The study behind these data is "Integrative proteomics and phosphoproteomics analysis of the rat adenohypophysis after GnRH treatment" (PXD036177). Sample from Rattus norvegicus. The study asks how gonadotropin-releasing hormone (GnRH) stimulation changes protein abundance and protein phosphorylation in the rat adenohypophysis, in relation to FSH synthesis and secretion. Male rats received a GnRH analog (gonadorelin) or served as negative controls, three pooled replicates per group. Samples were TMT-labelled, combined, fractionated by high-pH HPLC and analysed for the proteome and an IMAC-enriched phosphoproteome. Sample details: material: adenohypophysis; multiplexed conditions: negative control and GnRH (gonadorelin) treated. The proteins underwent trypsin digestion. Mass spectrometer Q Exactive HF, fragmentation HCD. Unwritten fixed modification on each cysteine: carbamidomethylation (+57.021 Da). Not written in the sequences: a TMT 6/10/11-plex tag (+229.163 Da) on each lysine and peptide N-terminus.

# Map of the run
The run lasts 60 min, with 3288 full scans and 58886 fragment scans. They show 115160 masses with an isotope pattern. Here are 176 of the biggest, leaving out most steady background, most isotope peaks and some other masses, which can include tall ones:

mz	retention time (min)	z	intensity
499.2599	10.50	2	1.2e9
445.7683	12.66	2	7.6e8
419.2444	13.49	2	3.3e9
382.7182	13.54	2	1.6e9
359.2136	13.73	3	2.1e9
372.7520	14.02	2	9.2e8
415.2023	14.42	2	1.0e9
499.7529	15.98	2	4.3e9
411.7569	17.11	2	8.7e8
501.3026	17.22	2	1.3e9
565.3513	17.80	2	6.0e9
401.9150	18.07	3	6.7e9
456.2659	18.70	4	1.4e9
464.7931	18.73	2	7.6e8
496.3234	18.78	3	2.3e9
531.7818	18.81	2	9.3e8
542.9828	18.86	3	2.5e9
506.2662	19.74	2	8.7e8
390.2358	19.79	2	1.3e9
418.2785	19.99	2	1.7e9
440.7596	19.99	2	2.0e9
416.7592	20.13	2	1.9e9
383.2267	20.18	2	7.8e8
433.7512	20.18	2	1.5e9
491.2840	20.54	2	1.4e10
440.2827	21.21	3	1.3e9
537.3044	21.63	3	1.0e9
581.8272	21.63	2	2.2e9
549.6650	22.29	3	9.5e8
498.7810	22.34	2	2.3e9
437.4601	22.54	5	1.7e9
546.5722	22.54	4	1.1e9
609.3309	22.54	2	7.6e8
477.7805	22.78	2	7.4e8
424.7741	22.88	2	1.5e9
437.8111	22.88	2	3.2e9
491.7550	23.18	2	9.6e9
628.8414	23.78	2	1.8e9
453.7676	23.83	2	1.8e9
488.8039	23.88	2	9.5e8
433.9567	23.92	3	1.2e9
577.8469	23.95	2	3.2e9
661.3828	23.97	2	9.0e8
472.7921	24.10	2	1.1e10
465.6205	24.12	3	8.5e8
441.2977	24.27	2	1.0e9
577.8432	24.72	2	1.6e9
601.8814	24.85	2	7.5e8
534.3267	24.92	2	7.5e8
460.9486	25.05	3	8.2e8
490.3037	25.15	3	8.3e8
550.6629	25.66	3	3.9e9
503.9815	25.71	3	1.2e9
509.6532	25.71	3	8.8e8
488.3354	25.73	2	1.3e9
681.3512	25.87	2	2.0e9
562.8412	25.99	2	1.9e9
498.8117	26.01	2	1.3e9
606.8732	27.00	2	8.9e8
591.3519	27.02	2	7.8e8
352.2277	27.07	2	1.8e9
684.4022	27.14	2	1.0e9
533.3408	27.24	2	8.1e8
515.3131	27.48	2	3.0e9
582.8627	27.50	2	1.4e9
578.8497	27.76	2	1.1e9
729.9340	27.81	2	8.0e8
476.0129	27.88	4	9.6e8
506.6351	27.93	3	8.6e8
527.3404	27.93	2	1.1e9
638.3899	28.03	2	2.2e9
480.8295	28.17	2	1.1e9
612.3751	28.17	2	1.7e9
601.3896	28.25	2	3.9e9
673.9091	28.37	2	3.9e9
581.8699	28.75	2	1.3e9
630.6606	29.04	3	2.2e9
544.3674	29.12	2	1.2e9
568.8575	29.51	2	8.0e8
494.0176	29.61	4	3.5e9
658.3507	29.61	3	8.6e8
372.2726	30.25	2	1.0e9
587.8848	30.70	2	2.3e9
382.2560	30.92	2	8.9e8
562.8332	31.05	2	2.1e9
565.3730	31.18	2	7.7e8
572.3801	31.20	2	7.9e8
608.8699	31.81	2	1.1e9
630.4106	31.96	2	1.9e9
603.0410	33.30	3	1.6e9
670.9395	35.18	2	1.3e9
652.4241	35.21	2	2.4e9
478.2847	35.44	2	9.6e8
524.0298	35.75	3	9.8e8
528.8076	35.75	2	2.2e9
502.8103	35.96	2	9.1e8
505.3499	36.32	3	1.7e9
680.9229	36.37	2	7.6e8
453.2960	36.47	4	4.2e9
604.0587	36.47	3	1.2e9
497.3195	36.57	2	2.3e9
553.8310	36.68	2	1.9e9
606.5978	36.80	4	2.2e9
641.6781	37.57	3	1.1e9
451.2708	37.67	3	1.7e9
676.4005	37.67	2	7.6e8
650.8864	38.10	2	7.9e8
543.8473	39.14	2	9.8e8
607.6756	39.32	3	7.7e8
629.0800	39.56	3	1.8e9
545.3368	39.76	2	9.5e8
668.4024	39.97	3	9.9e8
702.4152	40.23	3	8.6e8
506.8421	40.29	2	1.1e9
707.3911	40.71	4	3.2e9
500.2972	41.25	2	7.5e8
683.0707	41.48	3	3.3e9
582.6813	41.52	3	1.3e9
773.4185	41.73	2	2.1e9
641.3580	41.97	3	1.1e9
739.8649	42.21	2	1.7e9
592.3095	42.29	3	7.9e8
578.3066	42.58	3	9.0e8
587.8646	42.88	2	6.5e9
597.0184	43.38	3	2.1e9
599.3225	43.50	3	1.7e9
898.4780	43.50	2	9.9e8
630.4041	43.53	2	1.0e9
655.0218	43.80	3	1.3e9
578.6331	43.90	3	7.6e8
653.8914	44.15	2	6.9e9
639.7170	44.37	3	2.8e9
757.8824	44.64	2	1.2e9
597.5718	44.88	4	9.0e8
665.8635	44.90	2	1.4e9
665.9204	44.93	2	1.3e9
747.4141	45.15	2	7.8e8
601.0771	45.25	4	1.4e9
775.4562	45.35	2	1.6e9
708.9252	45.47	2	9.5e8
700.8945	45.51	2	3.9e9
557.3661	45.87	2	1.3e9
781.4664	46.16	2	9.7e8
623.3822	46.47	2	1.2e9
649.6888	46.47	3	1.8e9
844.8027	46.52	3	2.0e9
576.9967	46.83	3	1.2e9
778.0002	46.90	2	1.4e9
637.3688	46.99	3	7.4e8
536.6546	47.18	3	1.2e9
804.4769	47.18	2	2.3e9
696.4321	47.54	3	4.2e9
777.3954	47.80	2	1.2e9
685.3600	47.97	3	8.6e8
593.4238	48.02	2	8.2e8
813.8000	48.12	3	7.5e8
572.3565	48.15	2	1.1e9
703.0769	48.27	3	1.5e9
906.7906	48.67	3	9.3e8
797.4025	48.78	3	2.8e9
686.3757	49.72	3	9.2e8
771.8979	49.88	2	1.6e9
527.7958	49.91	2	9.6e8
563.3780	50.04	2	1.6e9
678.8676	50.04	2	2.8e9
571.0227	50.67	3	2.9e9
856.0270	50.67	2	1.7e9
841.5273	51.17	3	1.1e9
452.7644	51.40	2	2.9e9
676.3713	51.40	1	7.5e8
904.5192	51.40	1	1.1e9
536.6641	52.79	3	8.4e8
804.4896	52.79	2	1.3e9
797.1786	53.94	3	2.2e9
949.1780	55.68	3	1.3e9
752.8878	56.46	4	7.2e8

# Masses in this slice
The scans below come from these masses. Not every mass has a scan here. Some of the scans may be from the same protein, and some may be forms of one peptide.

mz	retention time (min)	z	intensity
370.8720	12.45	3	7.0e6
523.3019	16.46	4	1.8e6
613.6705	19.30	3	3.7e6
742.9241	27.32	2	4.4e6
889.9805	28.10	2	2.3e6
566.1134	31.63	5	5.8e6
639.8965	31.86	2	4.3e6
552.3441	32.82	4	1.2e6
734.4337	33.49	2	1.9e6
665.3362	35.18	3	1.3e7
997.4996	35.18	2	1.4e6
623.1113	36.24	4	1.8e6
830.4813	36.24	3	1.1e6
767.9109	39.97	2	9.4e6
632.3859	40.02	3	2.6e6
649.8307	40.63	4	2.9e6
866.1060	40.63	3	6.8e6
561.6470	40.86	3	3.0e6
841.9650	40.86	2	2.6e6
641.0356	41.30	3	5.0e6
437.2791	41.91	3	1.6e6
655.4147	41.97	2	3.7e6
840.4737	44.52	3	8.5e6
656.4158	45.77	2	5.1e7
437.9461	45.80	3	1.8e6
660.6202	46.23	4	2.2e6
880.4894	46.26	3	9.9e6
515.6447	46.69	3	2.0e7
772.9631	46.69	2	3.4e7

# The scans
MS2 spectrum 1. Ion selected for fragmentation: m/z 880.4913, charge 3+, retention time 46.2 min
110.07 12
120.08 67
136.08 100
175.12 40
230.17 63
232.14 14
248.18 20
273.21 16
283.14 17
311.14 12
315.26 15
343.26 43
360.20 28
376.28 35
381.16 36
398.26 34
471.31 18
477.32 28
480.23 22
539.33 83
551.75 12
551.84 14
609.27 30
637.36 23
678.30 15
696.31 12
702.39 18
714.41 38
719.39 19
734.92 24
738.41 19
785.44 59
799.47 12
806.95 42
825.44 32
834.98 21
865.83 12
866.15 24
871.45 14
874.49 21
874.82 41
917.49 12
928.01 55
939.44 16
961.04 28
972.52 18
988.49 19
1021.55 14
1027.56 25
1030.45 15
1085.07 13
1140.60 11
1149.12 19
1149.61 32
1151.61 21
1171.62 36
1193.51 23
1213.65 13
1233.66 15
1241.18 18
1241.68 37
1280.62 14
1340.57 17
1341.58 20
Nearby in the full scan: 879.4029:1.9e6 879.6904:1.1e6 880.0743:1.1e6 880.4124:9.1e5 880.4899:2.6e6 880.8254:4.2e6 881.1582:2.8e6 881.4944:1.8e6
Peptide matches:
- LQQADIEATLRPNLQPLGNYR [90%]
Source protein: PNMA family member 8B (Pnma8b, D3ZQN3)
Identified fragments:
Imm-Y	136.08
intact tag	230.17
b_5+	785.44
y_16++	928.01
b_1+	343.26
y_14++	806.95
parent-NH3+++	874.82
y_1+	175.12
y_10+	1171.62
y_6++	360.20
b_15++	961.04
b_7+	1027.56
b_11++	734.92
y_6+	719.39
b_2+	471.31
a_1+	315.26
y_19++	1085.07
y_20-NH3++	1140.60

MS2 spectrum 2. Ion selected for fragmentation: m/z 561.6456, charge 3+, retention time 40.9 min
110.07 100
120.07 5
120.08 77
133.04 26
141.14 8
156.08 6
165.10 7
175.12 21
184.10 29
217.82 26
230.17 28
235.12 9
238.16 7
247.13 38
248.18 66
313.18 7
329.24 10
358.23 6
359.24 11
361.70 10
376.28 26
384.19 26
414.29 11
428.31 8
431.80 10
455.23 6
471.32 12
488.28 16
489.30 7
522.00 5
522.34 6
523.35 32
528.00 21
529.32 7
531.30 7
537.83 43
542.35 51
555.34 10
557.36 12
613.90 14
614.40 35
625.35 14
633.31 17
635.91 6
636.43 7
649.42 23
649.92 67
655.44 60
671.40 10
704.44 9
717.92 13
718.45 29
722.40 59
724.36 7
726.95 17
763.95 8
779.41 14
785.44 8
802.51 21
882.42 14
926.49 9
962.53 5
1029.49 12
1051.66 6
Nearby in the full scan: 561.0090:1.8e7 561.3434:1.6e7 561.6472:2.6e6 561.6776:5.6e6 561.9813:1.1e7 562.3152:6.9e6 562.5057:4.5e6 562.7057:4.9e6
Peptide matches:
- LAQENM(ox)DLFK [99%]
Source protein: Catenin alpha-1 (Ctnna1, Q5U302)
Identified fragments:
Imm-F	120.08
b_3+	542.35
y_2+	523.35
intact tag	230.17
y_1+	376.28
b_7-H2O+	1029.49
b_2+	414.29
b_4+	671.40
b_5+	785.44
y_3+	636.43

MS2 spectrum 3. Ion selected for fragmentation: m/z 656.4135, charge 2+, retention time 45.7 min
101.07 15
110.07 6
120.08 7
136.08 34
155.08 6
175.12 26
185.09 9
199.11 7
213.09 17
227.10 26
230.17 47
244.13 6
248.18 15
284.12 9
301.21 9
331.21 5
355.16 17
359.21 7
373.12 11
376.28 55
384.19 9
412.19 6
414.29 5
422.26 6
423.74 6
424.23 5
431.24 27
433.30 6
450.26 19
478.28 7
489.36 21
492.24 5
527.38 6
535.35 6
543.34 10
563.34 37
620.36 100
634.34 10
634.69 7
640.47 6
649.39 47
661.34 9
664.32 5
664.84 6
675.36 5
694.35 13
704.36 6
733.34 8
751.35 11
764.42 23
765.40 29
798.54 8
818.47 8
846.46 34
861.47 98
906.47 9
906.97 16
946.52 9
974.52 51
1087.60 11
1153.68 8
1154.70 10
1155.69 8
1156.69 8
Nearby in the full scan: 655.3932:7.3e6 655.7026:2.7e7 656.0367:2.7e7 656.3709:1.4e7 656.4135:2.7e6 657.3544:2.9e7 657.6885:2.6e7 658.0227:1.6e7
Peptide matches:
- ALLITGIPER [90%]
Source protein: PNMA family member 8B (Pnma8b, D3ZQN3)
Identified fragments:
intact tag	230.17
y_1+	175.12
b_1+	301.21
y_3-NH3+	384.19
b_6+	798.54
b_3+	527.38
b_4+	640.47
b_2+	414.29
Probable second peptide in the scan: M(ox)DATSYSSIASEFGVR (3+), giving y_4+ 478.28, b_2+ 492.24, b_4+ 664.32, y_6+ 694.35, b_5+ 751.35

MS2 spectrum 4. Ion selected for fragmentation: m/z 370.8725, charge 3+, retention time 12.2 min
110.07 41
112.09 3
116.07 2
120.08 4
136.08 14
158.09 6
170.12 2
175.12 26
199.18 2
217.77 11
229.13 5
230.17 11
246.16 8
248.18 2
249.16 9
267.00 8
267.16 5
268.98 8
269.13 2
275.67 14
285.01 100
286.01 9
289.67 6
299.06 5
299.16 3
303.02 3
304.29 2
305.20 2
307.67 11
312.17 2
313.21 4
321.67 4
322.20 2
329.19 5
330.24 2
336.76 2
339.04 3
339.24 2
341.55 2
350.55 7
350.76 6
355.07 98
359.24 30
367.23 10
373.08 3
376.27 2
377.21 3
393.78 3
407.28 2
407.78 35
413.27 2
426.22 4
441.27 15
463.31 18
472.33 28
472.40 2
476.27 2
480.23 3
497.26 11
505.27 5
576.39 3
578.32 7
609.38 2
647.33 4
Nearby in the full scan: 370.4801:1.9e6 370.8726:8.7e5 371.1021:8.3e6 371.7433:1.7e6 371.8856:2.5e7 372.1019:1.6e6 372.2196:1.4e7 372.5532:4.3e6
Peptide matches:
- HPGNFPGR [98%]
Source protein: RNA binding motif protein 6 (Rbm6, A0A8I6A326)
Identified fragments:
Imm-H	110.07
y_1+	175.12
intact tag	230.17
b_1+	367.23
y_1-NH3+	158.09
y_3+	329.19
y_6+	647.33
Imm-F	120.08
Imm-R-NH3	112.09
a_1+	339.24
y_4+	476.27

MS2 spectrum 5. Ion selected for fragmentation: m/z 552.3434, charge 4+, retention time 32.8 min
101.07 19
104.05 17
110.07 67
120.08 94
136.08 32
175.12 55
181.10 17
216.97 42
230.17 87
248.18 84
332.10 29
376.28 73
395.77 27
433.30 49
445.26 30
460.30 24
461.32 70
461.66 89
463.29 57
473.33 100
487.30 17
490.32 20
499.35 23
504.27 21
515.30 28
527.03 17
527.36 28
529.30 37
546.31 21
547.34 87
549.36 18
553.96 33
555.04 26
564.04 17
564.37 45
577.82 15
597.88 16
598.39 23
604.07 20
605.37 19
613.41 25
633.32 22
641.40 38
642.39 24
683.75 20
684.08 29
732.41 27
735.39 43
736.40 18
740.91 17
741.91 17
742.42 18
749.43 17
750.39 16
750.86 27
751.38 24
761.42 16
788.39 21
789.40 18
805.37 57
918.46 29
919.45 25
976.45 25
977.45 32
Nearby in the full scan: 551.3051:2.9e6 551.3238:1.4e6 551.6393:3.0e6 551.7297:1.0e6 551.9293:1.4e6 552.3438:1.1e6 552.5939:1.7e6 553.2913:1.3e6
Peptide matches: unknown

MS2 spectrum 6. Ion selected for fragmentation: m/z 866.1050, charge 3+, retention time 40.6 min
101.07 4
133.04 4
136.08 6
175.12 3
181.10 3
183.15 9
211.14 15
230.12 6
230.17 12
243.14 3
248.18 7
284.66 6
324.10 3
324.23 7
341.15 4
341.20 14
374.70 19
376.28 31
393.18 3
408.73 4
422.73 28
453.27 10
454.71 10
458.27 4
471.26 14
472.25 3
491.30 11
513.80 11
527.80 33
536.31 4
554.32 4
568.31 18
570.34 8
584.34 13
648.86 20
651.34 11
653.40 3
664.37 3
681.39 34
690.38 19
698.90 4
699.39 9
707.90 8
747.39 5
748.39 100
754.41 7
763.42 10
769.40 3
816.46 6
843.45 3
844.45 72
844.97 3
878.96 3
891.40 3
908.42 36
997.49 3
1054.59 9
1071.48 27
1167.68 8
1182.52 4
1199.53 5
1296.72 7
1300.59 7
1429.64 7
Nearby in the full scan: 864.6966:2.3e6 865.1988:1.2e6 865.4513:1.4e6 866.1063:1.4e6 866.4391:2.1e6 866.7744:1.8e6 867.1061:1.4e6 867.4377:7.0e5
Peptide matches:
- NSHLYPLIETQYCPCDK [99%]
Source protein: Thrombospondin type-1 domain-containing protein 7A (Thsd7a, F1MA97)
Identified fragments:
y_4+	748.39
b_5+	844.45
y_5+	908.42
b_4+	681.39
b_7++	527.80
y_1+	376.28
b_5++	422.73
y_6+	1071.48
b_9++	648.86
y_4++	374.70
b_10-H2O++	690.38
b_3+	568.31
PL internal	211.14
b_4++	341.20
b_6++	471.26
b_8++	584.34
intact tag	230.17
y_3+	651.34
y_2+	491.30
b_11++	763.42
y_5++	454.71
PLIE internal	453.27
PL-CO internal	183.15
b_10++	699.39
b_7+	1054.59
b_8+	1167.68
b_11-H2O++	754.41
PLI internal	324.23
y_8+	1300.59
b_9+	1296.72
y_9+	1429.64
a_5+	816.46
Imm-Y	136.08
b_3++	284.66
TQ internal	230.12
y_7-NH3+	1182.52
Imm-C(cam)	133.04
PLIET internal	554.32
y_5-NH3+	891.40
IE internal	243.14
YC internal	324.10
b_4-NH3+	664.37
TQY internal	393.18

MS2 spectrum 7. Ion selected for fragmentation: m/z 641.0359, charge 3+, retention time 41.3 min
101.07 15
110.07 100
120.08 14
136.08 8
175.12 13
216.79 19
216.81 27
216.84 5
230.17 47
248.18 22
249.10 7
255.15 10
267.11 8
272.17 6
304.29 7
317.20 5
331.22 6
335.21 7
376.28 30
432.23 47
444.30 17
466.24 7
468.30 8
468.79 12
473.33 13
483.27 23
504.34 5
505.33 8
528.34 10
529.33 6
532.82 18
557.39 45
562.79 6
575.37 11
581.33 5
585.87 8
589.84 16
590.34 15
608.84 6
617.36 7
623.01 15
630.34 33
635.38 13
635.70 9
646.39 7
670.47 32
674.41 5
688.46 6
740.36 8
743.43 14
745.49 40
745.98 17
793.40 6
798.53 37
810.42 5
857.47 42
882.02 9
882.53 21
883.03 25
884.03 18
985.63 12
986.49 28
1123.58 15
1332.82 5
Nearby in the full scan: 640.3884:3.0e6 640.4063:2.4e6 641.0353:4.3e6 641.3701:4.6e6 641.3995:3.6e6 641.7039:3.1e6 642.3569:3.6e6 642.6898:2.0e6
Peptide matches:
- TIIIQHENIFPNPR [99%]
Source protein: SLIT-ROBO Rho GTPase-activating protein 2 (Srgap2, D4A208)
Identified fragments:
Imm-H	110.07
intact tag	230.17
b_3+	557.39
y_7+	857.47
b_5+	798.53
y_5+	630.34
b_4+	670.47
y_4+	483.27
b_7++	532.82
b_2+	444.30
b_8++	589.84
Imm-Q	101.07
Imm-F	120.08
y_6+	743.43
y_1+	175.12
y_2-NH3+	255.15
HE internal	267.11
b_6++	468.30
b_9++	646.39
y_4-NH3+	466.24
HE-H2O internal	249.10
b_1+	331.22
y_2+	272.17
b_8-NH3++	581.33

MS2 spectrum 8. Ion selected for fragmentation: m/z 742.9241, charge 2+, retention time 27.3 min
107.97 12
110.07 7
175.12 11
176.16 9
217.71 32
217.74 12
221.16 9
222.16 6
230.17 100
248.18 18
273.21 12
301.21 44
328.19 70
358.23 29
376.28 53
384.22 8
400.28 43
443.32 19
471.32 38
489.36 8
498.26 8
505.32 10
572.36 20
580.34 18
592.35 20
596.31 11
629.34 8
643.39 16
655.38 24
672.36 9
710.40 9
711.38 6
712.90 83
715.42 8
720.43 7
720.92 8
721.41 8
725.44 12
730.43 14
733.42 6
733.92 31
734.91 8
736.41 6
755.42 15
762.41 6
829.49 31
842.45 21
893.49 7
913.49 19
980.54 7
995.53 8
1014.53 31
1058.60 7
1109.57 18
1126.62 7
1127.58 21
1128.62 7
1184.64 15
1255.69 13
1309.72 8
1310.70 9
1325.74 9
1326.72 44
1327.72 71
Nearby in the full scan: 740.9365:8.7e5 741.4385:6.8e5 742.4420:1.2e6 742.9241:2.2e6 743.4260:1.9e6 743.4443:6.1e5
Peptide matches:
- AGITASYSEK [99%]
Source protein: Cation-independent mannose-6-phosphate receptor (Igf2r, G3V824)
Identified fragments:
intact tag	230.17
y_1+	376.28
b_1+	301.21
b_3+	471.32
y_7+	1014.53
parent-H2O++	733.92
b_2+	358.23
y_5+	842.45
b_4+	572.36
y_3+	592.35
a_3+	443.32
y_6+	913.49
b_9+	1109.57
b_5+	643.39
y_9+	1184.64
y_4+	755.42
b_6+	730.43
a_1+	273.21
y_2+	505.32
b_7+	893.49
b_8+	980.54

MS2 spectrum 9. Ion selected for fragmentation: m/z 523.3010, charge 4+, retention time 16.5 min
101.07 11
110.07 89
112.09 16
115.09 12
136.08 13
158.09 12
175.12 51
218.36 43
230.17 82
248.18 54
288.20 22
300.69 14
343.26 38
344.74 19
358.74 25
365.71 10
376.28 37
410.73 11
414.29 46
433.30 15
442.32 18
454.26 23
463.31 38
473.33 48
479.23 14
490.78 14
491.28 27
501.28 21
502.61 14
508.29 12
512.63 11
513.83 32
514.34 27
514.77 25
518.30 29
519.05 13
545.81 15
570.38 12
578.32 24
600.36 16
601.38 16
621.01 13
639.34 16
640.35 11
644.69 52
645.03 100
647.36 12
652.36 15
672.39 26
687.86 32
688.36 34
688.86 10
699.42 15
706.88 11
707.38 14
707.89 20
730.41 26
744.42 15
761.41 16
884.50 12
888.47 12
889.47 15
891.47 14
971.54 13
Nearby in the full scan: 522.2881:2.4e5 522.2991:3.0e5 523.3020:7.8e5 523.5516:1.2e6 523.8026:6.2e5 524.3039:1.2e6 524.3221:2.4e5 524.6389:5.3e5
Peptide matches:
- EKPYNGGRPCPK [99%]
Source protein: Thrombospondin type-1 domain-containing protein 7A (Thsd7a, F1MA97)
Identified fragments:
intact tag	230.17
y_2+	473.33
y_1+	376.28
y_10++ isotope	688.36
y_10++	687.86
b_8-NH3++	672.39
y_4+	730.41
b_2++	358.74
b_8+++	454.26
y_9++	639.34
Imm-R-NH3	112.09
b_5++	545.81
parent-NH3++++	519.05
Imm-Y	136.08
y_4++	365.71

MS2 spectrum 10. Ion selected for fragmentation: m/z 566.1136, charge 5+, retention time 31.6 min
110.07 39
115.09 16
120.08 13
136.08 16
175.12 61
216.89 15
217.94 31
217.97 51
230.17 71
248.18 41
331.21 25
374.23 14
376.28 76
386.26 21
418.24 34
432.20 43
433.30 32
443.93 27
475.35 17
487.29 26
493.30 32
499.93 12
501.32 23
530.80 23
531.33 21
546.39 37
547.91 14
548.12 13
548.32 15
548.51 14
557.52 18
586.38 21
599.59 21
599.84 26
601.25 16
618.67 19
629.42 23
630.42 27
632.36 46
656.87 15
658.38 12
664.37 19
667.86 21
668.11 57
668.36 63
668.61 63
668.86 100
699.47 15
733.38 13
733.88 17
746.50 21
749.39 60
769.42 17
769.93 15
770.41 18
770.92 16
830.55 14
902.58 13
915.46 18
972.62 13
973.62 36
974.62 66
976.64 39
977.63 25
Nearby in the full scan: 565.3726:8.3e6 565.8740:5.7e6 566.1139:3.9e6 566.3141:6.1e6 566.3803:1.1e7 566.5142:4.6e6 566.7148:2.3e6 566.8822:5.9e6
Peptide matches:
- KCPESLRPETVRPCLLPCR [90%]
Source protein: Thrombospondin type-1 domain-containing protein 7A (Thsd7a, F1MA97)
Identified fragments:
intact tag	230.17
y_1+	175.12
y_12++	749.39
y_3+	432.20
b_7+++	443.93
b_4++	487.29
b_5++	530.80
y_15+++	618.67
y_7+	915.46
b_7-NH3++	656.87
b_9-NH3++	769.93
b_2++	374.23
y_5+	658.38
y_12+++	499.93

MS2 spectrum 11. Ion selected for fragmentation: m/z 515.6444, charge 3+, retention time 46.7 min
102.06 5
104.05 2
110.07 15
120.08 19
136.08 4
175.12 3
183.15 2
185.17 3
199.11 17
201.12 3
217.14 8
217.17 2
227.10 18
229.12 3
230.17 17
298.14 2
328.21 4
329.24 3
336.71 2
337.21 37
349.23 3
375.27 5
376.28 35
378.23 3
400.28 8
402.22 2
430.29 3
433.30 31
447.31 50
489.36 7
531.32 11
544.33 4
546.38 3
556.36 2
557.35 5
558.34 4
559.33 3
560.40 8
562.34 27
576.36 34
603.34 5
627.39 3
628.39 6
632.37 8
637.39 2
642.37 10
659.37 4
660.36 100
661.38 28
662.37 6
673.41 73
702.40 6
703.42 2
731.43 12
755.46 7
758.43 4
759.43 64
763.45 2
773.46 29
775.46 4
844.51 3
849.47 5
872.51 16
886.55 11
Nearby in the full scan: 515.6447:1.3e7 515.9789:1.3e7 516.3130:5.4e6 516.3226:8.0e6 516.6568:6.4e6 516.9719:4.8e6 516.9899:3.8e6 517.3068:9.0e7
Peptide matches:
- GLMEVLPEAK [99%]
Source protein: ADP-ribosylhydrolase ARH1 (Adprh, Q02589)
Identified fragments:
b_4+	660.36
y_4+	673.41
b_5+	759.43
y_2+	447.31
y_4++	337.21
y_1+	376.28
y_3+	576.36
PE internal	227.10
intact tag	230.17
PE-CO internal	199.11
b_6+	872.51
a_5+	731.43
b_3+	531.32
b_2+	400.28
a_4+	632.37
Imm-E	102.06
y_3-H2O+	558.34
y_4-H2O++	328.21
y_3-NH3+	559.33
a_6+	844.51
y_2-NH3+	430.29
EV-CO internal	201.12
EV internal	229.12
PEA internal	298.14
Imm-M	104.05

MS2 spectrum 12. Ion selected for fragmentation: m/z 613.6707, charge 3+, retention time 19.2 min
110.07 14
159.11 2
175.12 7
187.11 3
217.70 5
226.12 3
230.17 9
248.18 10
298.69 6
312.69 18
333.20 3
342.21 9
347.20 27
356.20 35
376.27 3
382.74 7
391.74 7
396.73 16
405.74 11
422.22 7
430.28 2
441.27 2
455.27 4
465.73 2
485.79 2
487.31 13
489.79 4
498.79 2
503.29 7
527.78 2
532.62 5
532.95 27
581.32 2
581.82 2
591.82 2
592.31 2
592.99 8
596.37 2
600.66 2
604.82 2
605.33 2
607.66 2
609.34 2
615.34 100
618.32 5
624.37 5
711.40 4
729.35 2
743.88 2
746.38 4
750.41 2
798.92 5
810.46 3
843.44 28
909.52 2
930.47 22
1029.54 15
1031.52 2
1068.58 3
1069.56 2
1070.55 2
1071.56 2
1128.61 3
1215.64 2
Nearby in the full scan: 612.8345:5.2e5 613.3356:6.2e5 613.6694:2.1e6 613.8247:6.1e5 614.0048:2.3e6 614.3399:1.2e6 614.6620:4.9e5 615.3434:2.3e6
Peptide matches:
- TVGHSVVSPQDTVQR [99%]
Source protein: Phosphomannomutase (Pmm1, A6HT35)
Identified fragments:
b_5++	356.20
y_7+	843.44
b_5-H2O++	347.20
y_8+	930.47
b_4++	312.69
b_6-H2O++	396.73
y_9+	1029.54
Imm-H	110.07
b_3+	487.31
b_6++	405.74
intact tag	230.17
y_1+	175.12
y_4+	503.29
y_7++	422.22
y_5+	618.32
b_4+	624.37
b_5+	711.40
y_6+	746.38
b_8-H2O++	489.79
b_7++	455.27
b_6+	810.46
PQ internal	226.12
y_10+	1128.61
SV internal	187.11
b_8++	498.79
y_11+	1215.64
parent-H2O+++	607.66
y_6-NH3+	729.35
SV-CO internal	159.11
y_8++	465.73
b_2+	430.28

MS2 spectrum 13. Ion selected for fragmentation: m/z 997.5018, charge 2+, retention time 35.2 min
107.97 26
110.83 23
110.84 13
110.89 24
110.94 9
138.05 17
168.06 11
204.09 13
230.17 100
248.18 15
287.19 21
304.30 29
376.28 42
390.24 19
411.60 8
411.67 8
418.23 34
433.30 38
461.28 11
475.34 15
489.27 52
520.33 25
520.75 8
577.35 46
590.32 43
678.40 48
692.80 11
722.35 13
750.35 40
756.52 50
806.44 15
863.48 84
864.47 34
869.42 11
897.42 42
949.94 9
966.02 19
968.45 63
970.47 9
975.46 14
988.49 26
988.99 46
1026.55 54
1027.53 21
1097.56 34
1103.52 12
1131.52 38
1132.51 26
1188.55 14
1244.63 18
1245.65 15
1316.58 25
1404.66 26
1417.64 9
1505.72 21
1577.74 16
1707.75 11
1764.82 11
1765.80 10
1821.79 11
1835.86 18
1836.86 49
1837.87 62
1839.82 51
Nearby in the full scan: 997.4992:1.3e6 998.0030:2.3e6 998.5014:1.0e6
Peptide matches:
- GMATCFAYGQTGSGK [99%]
Source protein: Kinesin-like protein KIF2A (Kif2a, Q9WV63) (or a close relative)
Identified fragments:
intact tag	230.17
y_7+	863.48
b_7+	968.45
y_8+	1026.55
b_3+	489.27
y_5+	678.40
y_4+	577.35
parent-NH3++	988.99
b_4+	590.32
y_1+	376.28
b_6+	897.42
b_5+	750.35
y_2+	433.30
b_8+	1131.52
b_2+	418.23
y_9+	1097.56
parent-H2O++	988.49
y_11+	1404.66
b_10+	1316.58
y_3+	520.33
b_1+	287.19
y_12+	1505.72
a_2+	390.24
y_10+	1244.63
b_9+	1188.55
a_8+	1103.52
a_6+	869.42
a_3+	461.28
b_11+	1417.64

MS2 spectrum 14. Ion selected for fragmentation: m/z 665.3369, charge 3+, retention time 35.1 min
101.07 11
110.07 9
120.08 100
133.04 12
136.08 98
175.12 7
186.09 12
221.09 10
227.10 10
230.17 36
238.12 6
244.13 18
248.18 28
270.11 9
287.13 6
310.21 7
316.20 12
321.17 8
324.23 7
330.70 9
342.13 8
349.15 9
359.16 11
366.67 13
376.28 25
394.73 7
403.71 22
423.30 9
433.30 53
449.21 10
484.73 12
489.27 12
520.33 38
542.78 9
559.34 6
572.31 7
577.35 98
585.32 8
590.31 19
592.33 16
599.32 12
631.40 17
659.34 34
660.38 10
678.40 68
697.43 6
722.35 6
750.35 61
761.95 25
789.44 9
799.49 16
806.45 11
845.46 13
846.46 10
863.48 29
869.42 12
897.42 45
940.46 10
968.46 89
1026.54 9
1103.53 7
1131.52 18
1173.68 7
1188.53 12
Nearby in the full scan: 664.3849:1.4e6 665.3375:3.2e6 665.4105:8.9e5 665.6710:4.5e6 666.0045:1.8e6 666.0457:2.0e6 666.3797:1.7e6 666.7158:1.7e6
Same neutral mass as scan 13, in a different charge state and at about the same time. Shared peaks include that scan's b_9+, y_1+, y_2+, y_3+, y_4+, y_5+, y_7+ and y_8+.
Peptide matches:
- GMATCFAYGQTGSGK [99%]
Source protein: Kinesin-like protein KIF2A (Kif2a, Q9WV63) (or a close relative)
Identified fragments:
Imm-F	120.08
y_4+	577.35
Imm-Y	136.08
b_7+	968.46
y_5+	678.40
b_5+	750.35
y_2+	433.30
b_6+	897.42
y_3+	520.33
intact tag	230.17
y_7+	863.48
y_1+	376.28
b_4+	590.31
b_8+	1131.52
y_7-H2O+	845.46
b_3+	489.27
b_9+	1188.53
Imm-C(cam)	133.04
GQ internal	186.09
a_6+	869.42
Imm-Q	101.07
y_7-NH3+	846.46
a_7+	940.46
y_5-H2O+	660.38
YG internal	221.09
y_8+	1026.54
y_6-NH3+	789.44
YGQ internal	349.15
y_5-H2O++	330.70
b_4-H2O+	572.31
y_6-H2O++	394.73
GQT internal	287.13
a_5+	722.35
y_4-H2O+	559.34

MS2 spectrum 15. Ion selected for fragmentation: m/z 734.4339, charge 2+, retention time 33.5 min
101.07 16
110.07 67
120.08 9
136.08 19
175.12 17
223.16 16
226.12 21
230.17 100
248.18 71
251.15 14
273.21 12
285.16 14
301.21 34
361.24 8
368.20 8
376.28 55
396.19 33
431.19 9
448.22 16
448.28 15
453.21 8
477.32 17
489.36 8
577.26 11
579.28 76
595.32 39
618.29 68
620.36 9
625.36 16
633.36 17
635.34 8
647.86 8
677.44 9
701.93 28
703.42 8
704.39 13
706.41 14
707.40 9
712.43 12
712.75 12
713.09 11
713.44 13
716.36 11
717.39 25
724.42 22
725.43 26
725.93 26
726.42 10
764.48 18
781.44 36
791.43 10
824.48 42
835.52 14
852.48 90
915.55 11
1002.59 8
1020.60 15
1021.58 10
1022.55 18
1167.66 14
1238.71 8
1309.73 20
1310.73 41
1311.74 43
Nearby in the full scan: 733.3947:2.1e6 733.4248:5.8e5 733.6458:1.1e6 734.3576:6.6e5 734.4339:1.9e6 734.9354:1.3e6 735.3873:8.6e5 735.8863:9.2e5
Peptide matches:
- AFGQASSLTK [99%]
Source protein: RCG58974 (Zfp358, A6KQ05)
Identified fragments:
intact tag	230.17
y_1+	376.28
b_1+	301.21
parent-NH3++	725.93
parent-H2O++	725.43
y_5+	764.48
b_4+	633.36
y_2+	477.32
Imm-Q	101.07
y_8+	1020.60
b_2+	448.28
y_9+	1167.66
b_5+	704.39
a_1+	273.21
b_6+	791.43
y_4+	677.44
Imm-F	120.08
y_8-H2O+	1002.59

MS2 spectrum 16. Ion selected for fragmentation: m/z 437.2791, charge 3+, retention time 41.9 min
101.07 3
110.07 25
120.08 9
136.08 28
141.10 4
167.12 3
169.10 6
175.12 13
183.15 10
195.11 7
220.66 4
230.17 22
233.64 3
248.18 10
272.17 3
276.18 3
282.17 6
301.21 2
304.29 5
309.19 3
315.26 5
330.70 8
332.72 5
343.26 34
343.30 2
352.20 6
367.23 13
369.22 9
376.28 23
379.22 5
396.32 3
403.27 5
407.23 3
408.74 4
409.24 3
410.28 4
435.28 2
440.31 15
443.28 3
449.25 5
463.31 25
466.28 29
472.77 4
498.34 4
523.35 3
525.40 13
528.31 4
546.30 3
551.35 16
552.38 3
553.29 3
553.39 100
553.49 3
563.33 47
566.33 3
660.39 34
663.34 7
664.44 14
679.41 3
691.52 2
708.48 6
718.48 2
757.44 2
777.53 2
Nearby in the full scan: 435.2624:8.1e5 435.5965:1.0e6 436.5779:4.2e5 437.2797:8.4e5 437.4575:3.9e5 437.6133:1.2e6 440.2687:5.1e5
Peptide matches:
- LPLPPPPPPR [99%]
Source protein: Heterogeneous nuclear ribonucleoprotein K (Hnrnpk, P61980)
Identified fragments:
b_3+	553.39
y_5+	563.33
y_6+	660.39
b_1+	343.26
y_4+	466.28
intact tag	230.17
b_2+	440.31
a_3+	525.40
y_1+	175.12
y_3+	369.22
y_6++	330.70
PP internal	195.11
y_5++	282.17
y_3-NH3+	352.20
y_7++	379.22
a_1+	315.26
y_4-NH3+	449.25
PP-CO internal	167.12
y_4++	233.64
y_2+	272.17
y_5-NH3+	546.30
y_7+	757.44

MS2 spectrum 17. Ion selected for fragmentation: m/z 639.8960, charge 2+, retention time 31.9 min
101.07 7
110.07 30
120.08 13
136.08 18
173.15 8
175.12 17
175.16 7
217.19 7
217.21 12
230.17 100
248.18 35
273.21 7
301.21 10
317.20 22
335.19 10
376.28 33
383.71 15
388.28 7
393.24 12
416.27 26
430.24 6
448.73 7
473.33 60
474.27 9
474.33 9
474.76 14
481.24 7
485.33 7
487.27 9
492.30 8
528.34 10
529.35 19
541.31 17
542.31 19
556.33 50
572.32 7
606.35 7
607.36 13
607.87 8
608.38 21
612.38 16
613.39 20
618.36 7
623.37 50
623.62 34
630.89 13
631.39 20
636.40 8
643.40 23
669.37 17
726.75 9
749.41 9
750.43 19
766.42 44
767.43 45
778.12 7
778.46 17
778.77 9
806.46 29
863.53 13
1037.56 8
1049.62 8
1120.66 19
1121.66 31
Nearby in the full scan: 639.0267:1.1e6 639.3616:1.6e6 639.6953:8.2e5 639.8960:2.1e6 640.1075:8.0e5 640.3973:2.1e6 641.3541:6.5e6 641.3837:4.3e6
Peptide matches:
- SVINYPK [99%]
Source protein: Arylsulfatase K (Arsk, Q32KJ2)
Identified fragments:
intact tag	230.17
y_2+	473.33
y_1+	376.28
b_5+	806.46
b_2+	416.27
b_4+	643.40
b_1+	317.20
parent-NH3++	631.39
y_4+	750.43
b_3+	529.35
Imm-Y	136.08
parent-H2O++	630.89
y_5+	863.53
y_3+	636.40
a_2+	388.28
Probable second peptide in the scan: APSAPPGTGALPPAAPTGR (3+), giving y_1+ 175.12, y_4+ 430.24, b_4+ 556.33, y_6+ 572.32, y_7+ 669.37, y_8+ 766.42

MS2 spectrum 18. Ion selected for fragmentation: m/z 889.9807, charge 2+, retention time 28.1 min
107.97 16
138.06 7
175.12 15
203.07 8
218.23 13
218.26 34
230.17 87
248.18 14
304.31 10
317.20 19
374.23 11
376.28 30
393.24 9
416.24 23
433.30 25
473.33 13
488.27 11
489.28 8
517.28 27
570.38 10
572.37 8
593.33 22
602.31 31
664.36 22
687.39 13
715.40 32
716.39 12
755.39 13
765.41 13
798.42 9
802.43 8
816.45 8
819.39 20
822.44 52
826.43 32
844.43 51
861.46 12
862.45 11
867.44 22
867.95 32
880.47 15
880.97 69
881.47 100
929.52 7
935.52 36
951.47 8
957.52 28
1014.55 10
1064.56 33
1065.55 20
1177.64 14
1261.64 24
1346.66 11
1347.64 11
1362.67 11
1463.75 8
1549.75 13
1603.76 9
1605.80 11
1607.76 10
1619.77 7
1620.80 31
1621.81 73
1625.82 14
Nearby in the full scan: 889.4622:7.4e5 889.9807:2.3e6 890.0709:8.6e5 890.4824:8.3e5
Peptide matches: unidentified

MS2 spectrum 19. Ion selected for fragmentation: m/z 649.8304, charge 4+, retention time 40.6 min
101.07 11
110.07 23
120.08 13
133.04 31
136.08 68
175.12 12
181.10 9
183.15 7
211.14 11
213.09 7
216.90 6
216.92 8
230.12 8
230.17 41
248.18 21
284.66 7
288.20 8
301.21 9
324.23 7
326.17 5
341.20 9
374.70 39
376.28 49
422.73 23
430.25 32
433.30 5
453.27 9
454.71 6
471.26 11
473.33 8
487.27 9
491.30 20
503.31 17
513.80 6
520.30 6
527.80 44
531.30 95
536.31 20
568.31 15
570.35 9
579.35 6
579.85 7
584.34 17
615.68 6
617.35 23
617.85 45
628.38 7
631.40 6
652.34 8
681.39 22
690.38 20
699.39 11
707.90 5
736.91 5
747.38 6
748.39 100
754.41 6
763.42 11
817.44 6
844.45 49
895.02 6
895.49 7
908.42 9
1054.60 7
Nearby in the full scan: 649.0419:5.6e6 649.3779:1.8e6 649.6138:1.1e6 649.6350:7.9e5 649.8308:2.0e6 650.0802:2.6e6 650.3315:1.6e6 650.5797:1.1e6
The same neutral mass as scan 6, in a different charge state and at about the same time. Recurring here: that scan's b_10++, b_11++, y_1+, y_2+, y_4+, y_4++, y_5+ and y_5++.
Peptide matches:
- NSHLYPLIETQYCPCDK [99%]
Source protein: Thrombospondin type-1 domain-containing protein 7A (Thsd7a, F1MA97)
Identified fragments:
y_4+	748.39
Imm-Y	136.08
b_5+	844.45
y_1+	376.28
b_7++	527.80
intact tag	230.17
y_4++	374.70
Imm-C(cam)	133.04
Imm-H	110.07
b_5++	422.73
b_4+	681.39
y_2+	491.30
b_10-H2O++	690.38
b_8++	584.34
b_3+	568.31
b_6++	471.26
b_10++	699.39
Imm-Q	101.07
b_11++	763.42
PL internal	211.14
y_5+	908.42
PLIE internal	453.27
b_4++	341.20
PL-CO internal	183.15
b_3++	284.66
PLI internal	324.23
y_5++	454.71
b_11-H2O++	754.41
y_3++	326.17

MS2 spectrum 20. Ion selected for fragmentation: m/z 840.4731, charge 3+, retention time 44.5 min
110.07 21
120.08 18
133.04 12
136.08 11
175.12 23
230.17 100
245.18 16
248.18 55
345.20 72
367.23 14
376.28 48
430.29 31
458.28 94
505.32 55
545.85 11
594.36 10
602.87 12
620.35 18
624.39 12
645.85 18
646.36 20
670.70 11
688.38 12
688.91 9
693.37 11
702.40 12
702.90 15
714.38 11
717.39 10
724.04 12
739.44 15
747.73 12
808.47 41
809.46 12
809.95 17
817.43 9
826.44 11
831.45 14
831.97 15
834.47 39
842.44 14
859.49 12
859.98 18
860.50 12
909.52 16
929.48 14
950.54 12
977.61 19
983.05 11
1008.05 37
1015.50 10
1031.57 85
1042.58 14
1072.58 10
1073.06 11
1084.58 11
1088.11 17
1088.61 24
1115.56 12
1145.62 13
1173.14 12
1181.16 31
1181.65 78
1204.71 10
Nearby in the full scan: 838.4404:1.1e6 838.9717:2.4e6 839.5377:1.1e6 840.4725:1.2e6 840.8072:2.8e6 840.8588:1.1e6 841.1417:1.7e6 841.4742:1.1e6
Peptide matches:
- DLPGTESICLNIKDEK [99%]
Source protein: PNMA family member 8B (Pnma8b, D3ZQN3)
Identified fragments:
intact tag	230.17
b_2+	458.28
y_14++	1031.57
b_1+	345.20
y_2+	505.32
y_1+	376.28
parent-H2O+++	834.47
b_14++	1008.05
a_2+	430.29
y_15++ isotope	1088.61
y_4+	977.61
y_3+	620.35
y_15++	1088.11
y_8++	739.44
b_7+	929.48
b_8+	1042.58
b_13++	950.54
Imm-C(cam)	133.04
y_6++	602.87
y_13++	983.05
y_5++	545.85
b_15++	1072.58
y_6-NH3++	594.36

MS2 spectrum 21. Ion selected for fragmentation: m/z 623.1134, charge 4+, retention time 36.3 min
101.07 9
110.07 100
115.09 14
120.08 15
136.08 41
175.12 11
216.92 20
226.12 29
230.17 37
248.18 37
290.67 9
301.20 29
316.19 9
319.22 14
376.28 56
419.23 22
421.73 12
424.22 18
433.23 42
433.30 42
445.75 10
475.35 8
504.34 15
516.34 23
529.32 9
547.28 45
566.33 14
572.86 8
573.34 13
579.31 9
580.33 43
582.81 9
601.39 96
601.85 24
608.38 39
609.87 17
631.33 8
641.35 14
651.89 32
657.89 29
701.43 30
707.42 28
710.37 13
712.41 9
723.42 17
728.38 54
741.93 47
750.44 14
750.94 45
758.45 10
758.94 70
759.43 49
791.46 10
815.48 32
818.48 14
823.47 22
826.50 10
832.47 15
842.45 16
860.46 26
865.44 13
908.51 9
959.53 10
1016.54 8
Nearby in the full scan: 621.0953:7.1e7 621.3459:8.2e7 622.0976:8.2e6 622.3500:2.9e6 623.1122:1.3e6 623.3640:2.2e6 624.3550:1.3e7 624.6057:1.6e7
Peptide matches:
- EEVKQELVSYPQPQK [99%]
Source protein: RNA binding motif protein 6 (Rbm6, A0A8I6A326)
Identified fragments:
y_3+	601.39
y_1+	376.28
b_9-H2O++	741.93
b_9++	750.94
Imm-Y	136.08
intact tag	230.17
y_3++	301.20
b_7++	657.89
b_8++	707.42
b_10-H2O++	823.47
y_2+	504.34
b_10++	832.47
y_5+	826.50
Imm-Q	101.07

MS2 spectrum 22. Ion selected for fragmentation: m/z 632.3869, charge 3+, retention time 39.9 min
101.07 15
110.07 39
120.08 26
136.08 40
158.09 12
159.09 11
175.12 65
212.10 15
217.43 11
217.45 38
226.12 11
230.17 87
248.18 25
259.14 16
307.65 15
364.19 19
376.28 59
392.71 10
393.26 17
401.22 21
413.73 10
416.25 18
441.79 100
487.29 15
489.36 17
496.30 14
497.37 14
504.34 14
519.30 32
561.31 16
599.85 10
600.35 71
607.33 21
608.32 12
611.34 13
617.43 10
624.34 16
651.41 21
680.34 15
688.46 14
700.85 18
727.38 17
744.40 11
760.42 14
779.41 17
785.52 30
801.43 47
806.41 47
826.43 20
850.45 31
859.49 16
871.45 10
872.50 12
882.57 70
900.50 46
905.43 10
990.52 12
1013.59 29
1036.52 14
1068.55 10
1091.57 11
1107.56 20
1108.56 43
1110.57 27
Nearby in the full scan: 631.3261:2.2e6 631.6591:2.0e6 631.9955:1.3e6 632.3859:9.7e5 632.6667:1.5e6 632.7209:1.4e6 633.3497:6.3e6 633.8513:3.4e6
Peptide matches:
- TSTPQGVLPPAQLK [99%]
Source protein: Cyclin-dependent kinase 13 (Cdk13, A0A8I6AEX0)
Identified fragments:
y_6++	441.79
intact tag	230.17
y_6+	882.57
y_1+	376.28
b_6+	801.43
b_7+	900.50
b_3+	519.30
y_5+	785.52
b_8+	1013.59
y_2+	489.36
y_5++	393.26
b_5-NH3+	727.38
Imm-Q	101.07
y_4+	688.46
b_5+	744.40
y_3+	617.43
Probable second peptide in the scan: WAVSSVMTR (2+), giving y_1+ 175.12, b_2+ 487.29, y_6+ 680.34, b_5+ 760.42, y_7+ 779.41, y_8+ 850.45, b_6+ 859.49

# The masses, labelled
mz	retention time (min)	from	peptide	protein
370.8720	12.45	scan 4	HPGNFPGR	Rbm6
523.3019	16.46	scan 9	EKPYNGGRPCPK	Thsd7a
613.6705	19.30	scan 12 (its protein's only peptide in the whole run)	TVGHSVVSPQDTVQR	Pmm1 (rests on one peptide)
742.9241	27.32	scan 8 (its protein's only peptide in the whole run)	AGITASYSEK	Igf2r (rests on one peptide)
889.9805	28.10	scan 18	unknown	-
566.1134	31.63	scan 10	KCPESLRPETVRPCLLPCR	Thsd7a
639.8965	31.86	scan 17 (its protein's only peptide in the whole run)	SVINYPK	Arsk (rests on one peptide)
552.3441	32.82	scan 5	unknown	-
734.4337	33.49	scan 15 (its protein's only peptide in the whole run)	AFGQASSLTK	Zfp358 (rests on one peptide)
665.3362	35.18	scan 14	GMATCFAYGQTGSGK	Kif2a (or a close relative)
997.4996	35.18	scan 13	GMATCFAYGQTGSGK	Kif2a (or a close relative)
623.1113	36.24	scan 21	EEVKQELVSYPQPQK	Rbm6
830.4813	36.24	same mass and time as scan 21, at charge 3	EEVKQELVSYPQPQK	Rbm6
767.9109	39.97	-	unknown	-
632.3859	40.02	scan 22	TSTPQGVLPPAQLK	Cdk13
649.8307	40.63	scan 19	NSHLYPLIETQYCPCDK	Thsd7a
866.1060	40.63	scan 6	NSHLYPLIETQYCPCDK	Thsd7a
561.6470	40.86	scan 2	LAQENM(ox)DLFK	Ctnna1
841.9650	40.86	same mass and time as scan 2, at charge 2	LAQENM(ox)DLFK	Ctnna1
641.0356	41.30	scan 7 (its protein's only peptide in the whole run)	TIIIQHENIFPNPR	Srgap2 (rests on one peptide)
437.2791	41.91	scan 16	LPLPPPPPPR	Hnrnpk
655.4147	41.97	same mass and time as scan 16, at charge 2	LPLPPPPPPR	Hnrnpk
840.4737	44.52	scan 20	DLPGTESICLNIKDEK	Pnma8b
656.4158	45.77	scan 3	ALLITGIPER	Pnma8b
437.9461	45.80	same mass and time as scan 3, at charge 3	ALLITGIPER	Pnma8b
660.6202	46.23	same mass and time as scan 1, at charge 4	LQQADIEATLRPNLQPLGNYR	Pnma8b
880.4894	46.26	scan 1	LQQADIEATLRPNLQPLGNYR	Pnma8b
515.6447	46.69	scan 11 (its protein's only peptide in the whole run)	GLMEVLPEAK	Adprh (rests on one peptide)
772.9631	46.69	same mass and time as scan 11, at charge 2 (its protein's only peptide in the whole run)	GLMEVLPEAK	Adprh (rests on one peptide)

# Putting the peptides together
- Scans 1, 3 and 20: 3 peptides of PNMA family member 8B (Pnma8b, D3ZQN3). These scans cover residues 20-50 and 266-281 of its 667 residues.
- Scans 4 and 21: 2 peptides of RNA binding motif protein 6 (Rbm6, A0A8I6A326). These scans cover residues 44-51 and 565-579 of its 1120 residues.
- Scans 6, 9, 10 and 19: 3 peptides of Thrombospondin type-1 domain-containing protein 7A (Thsd7a, F1MA97). These scans cover residues 740-758, 933-949 and 1053-1064 of its 1645 residues.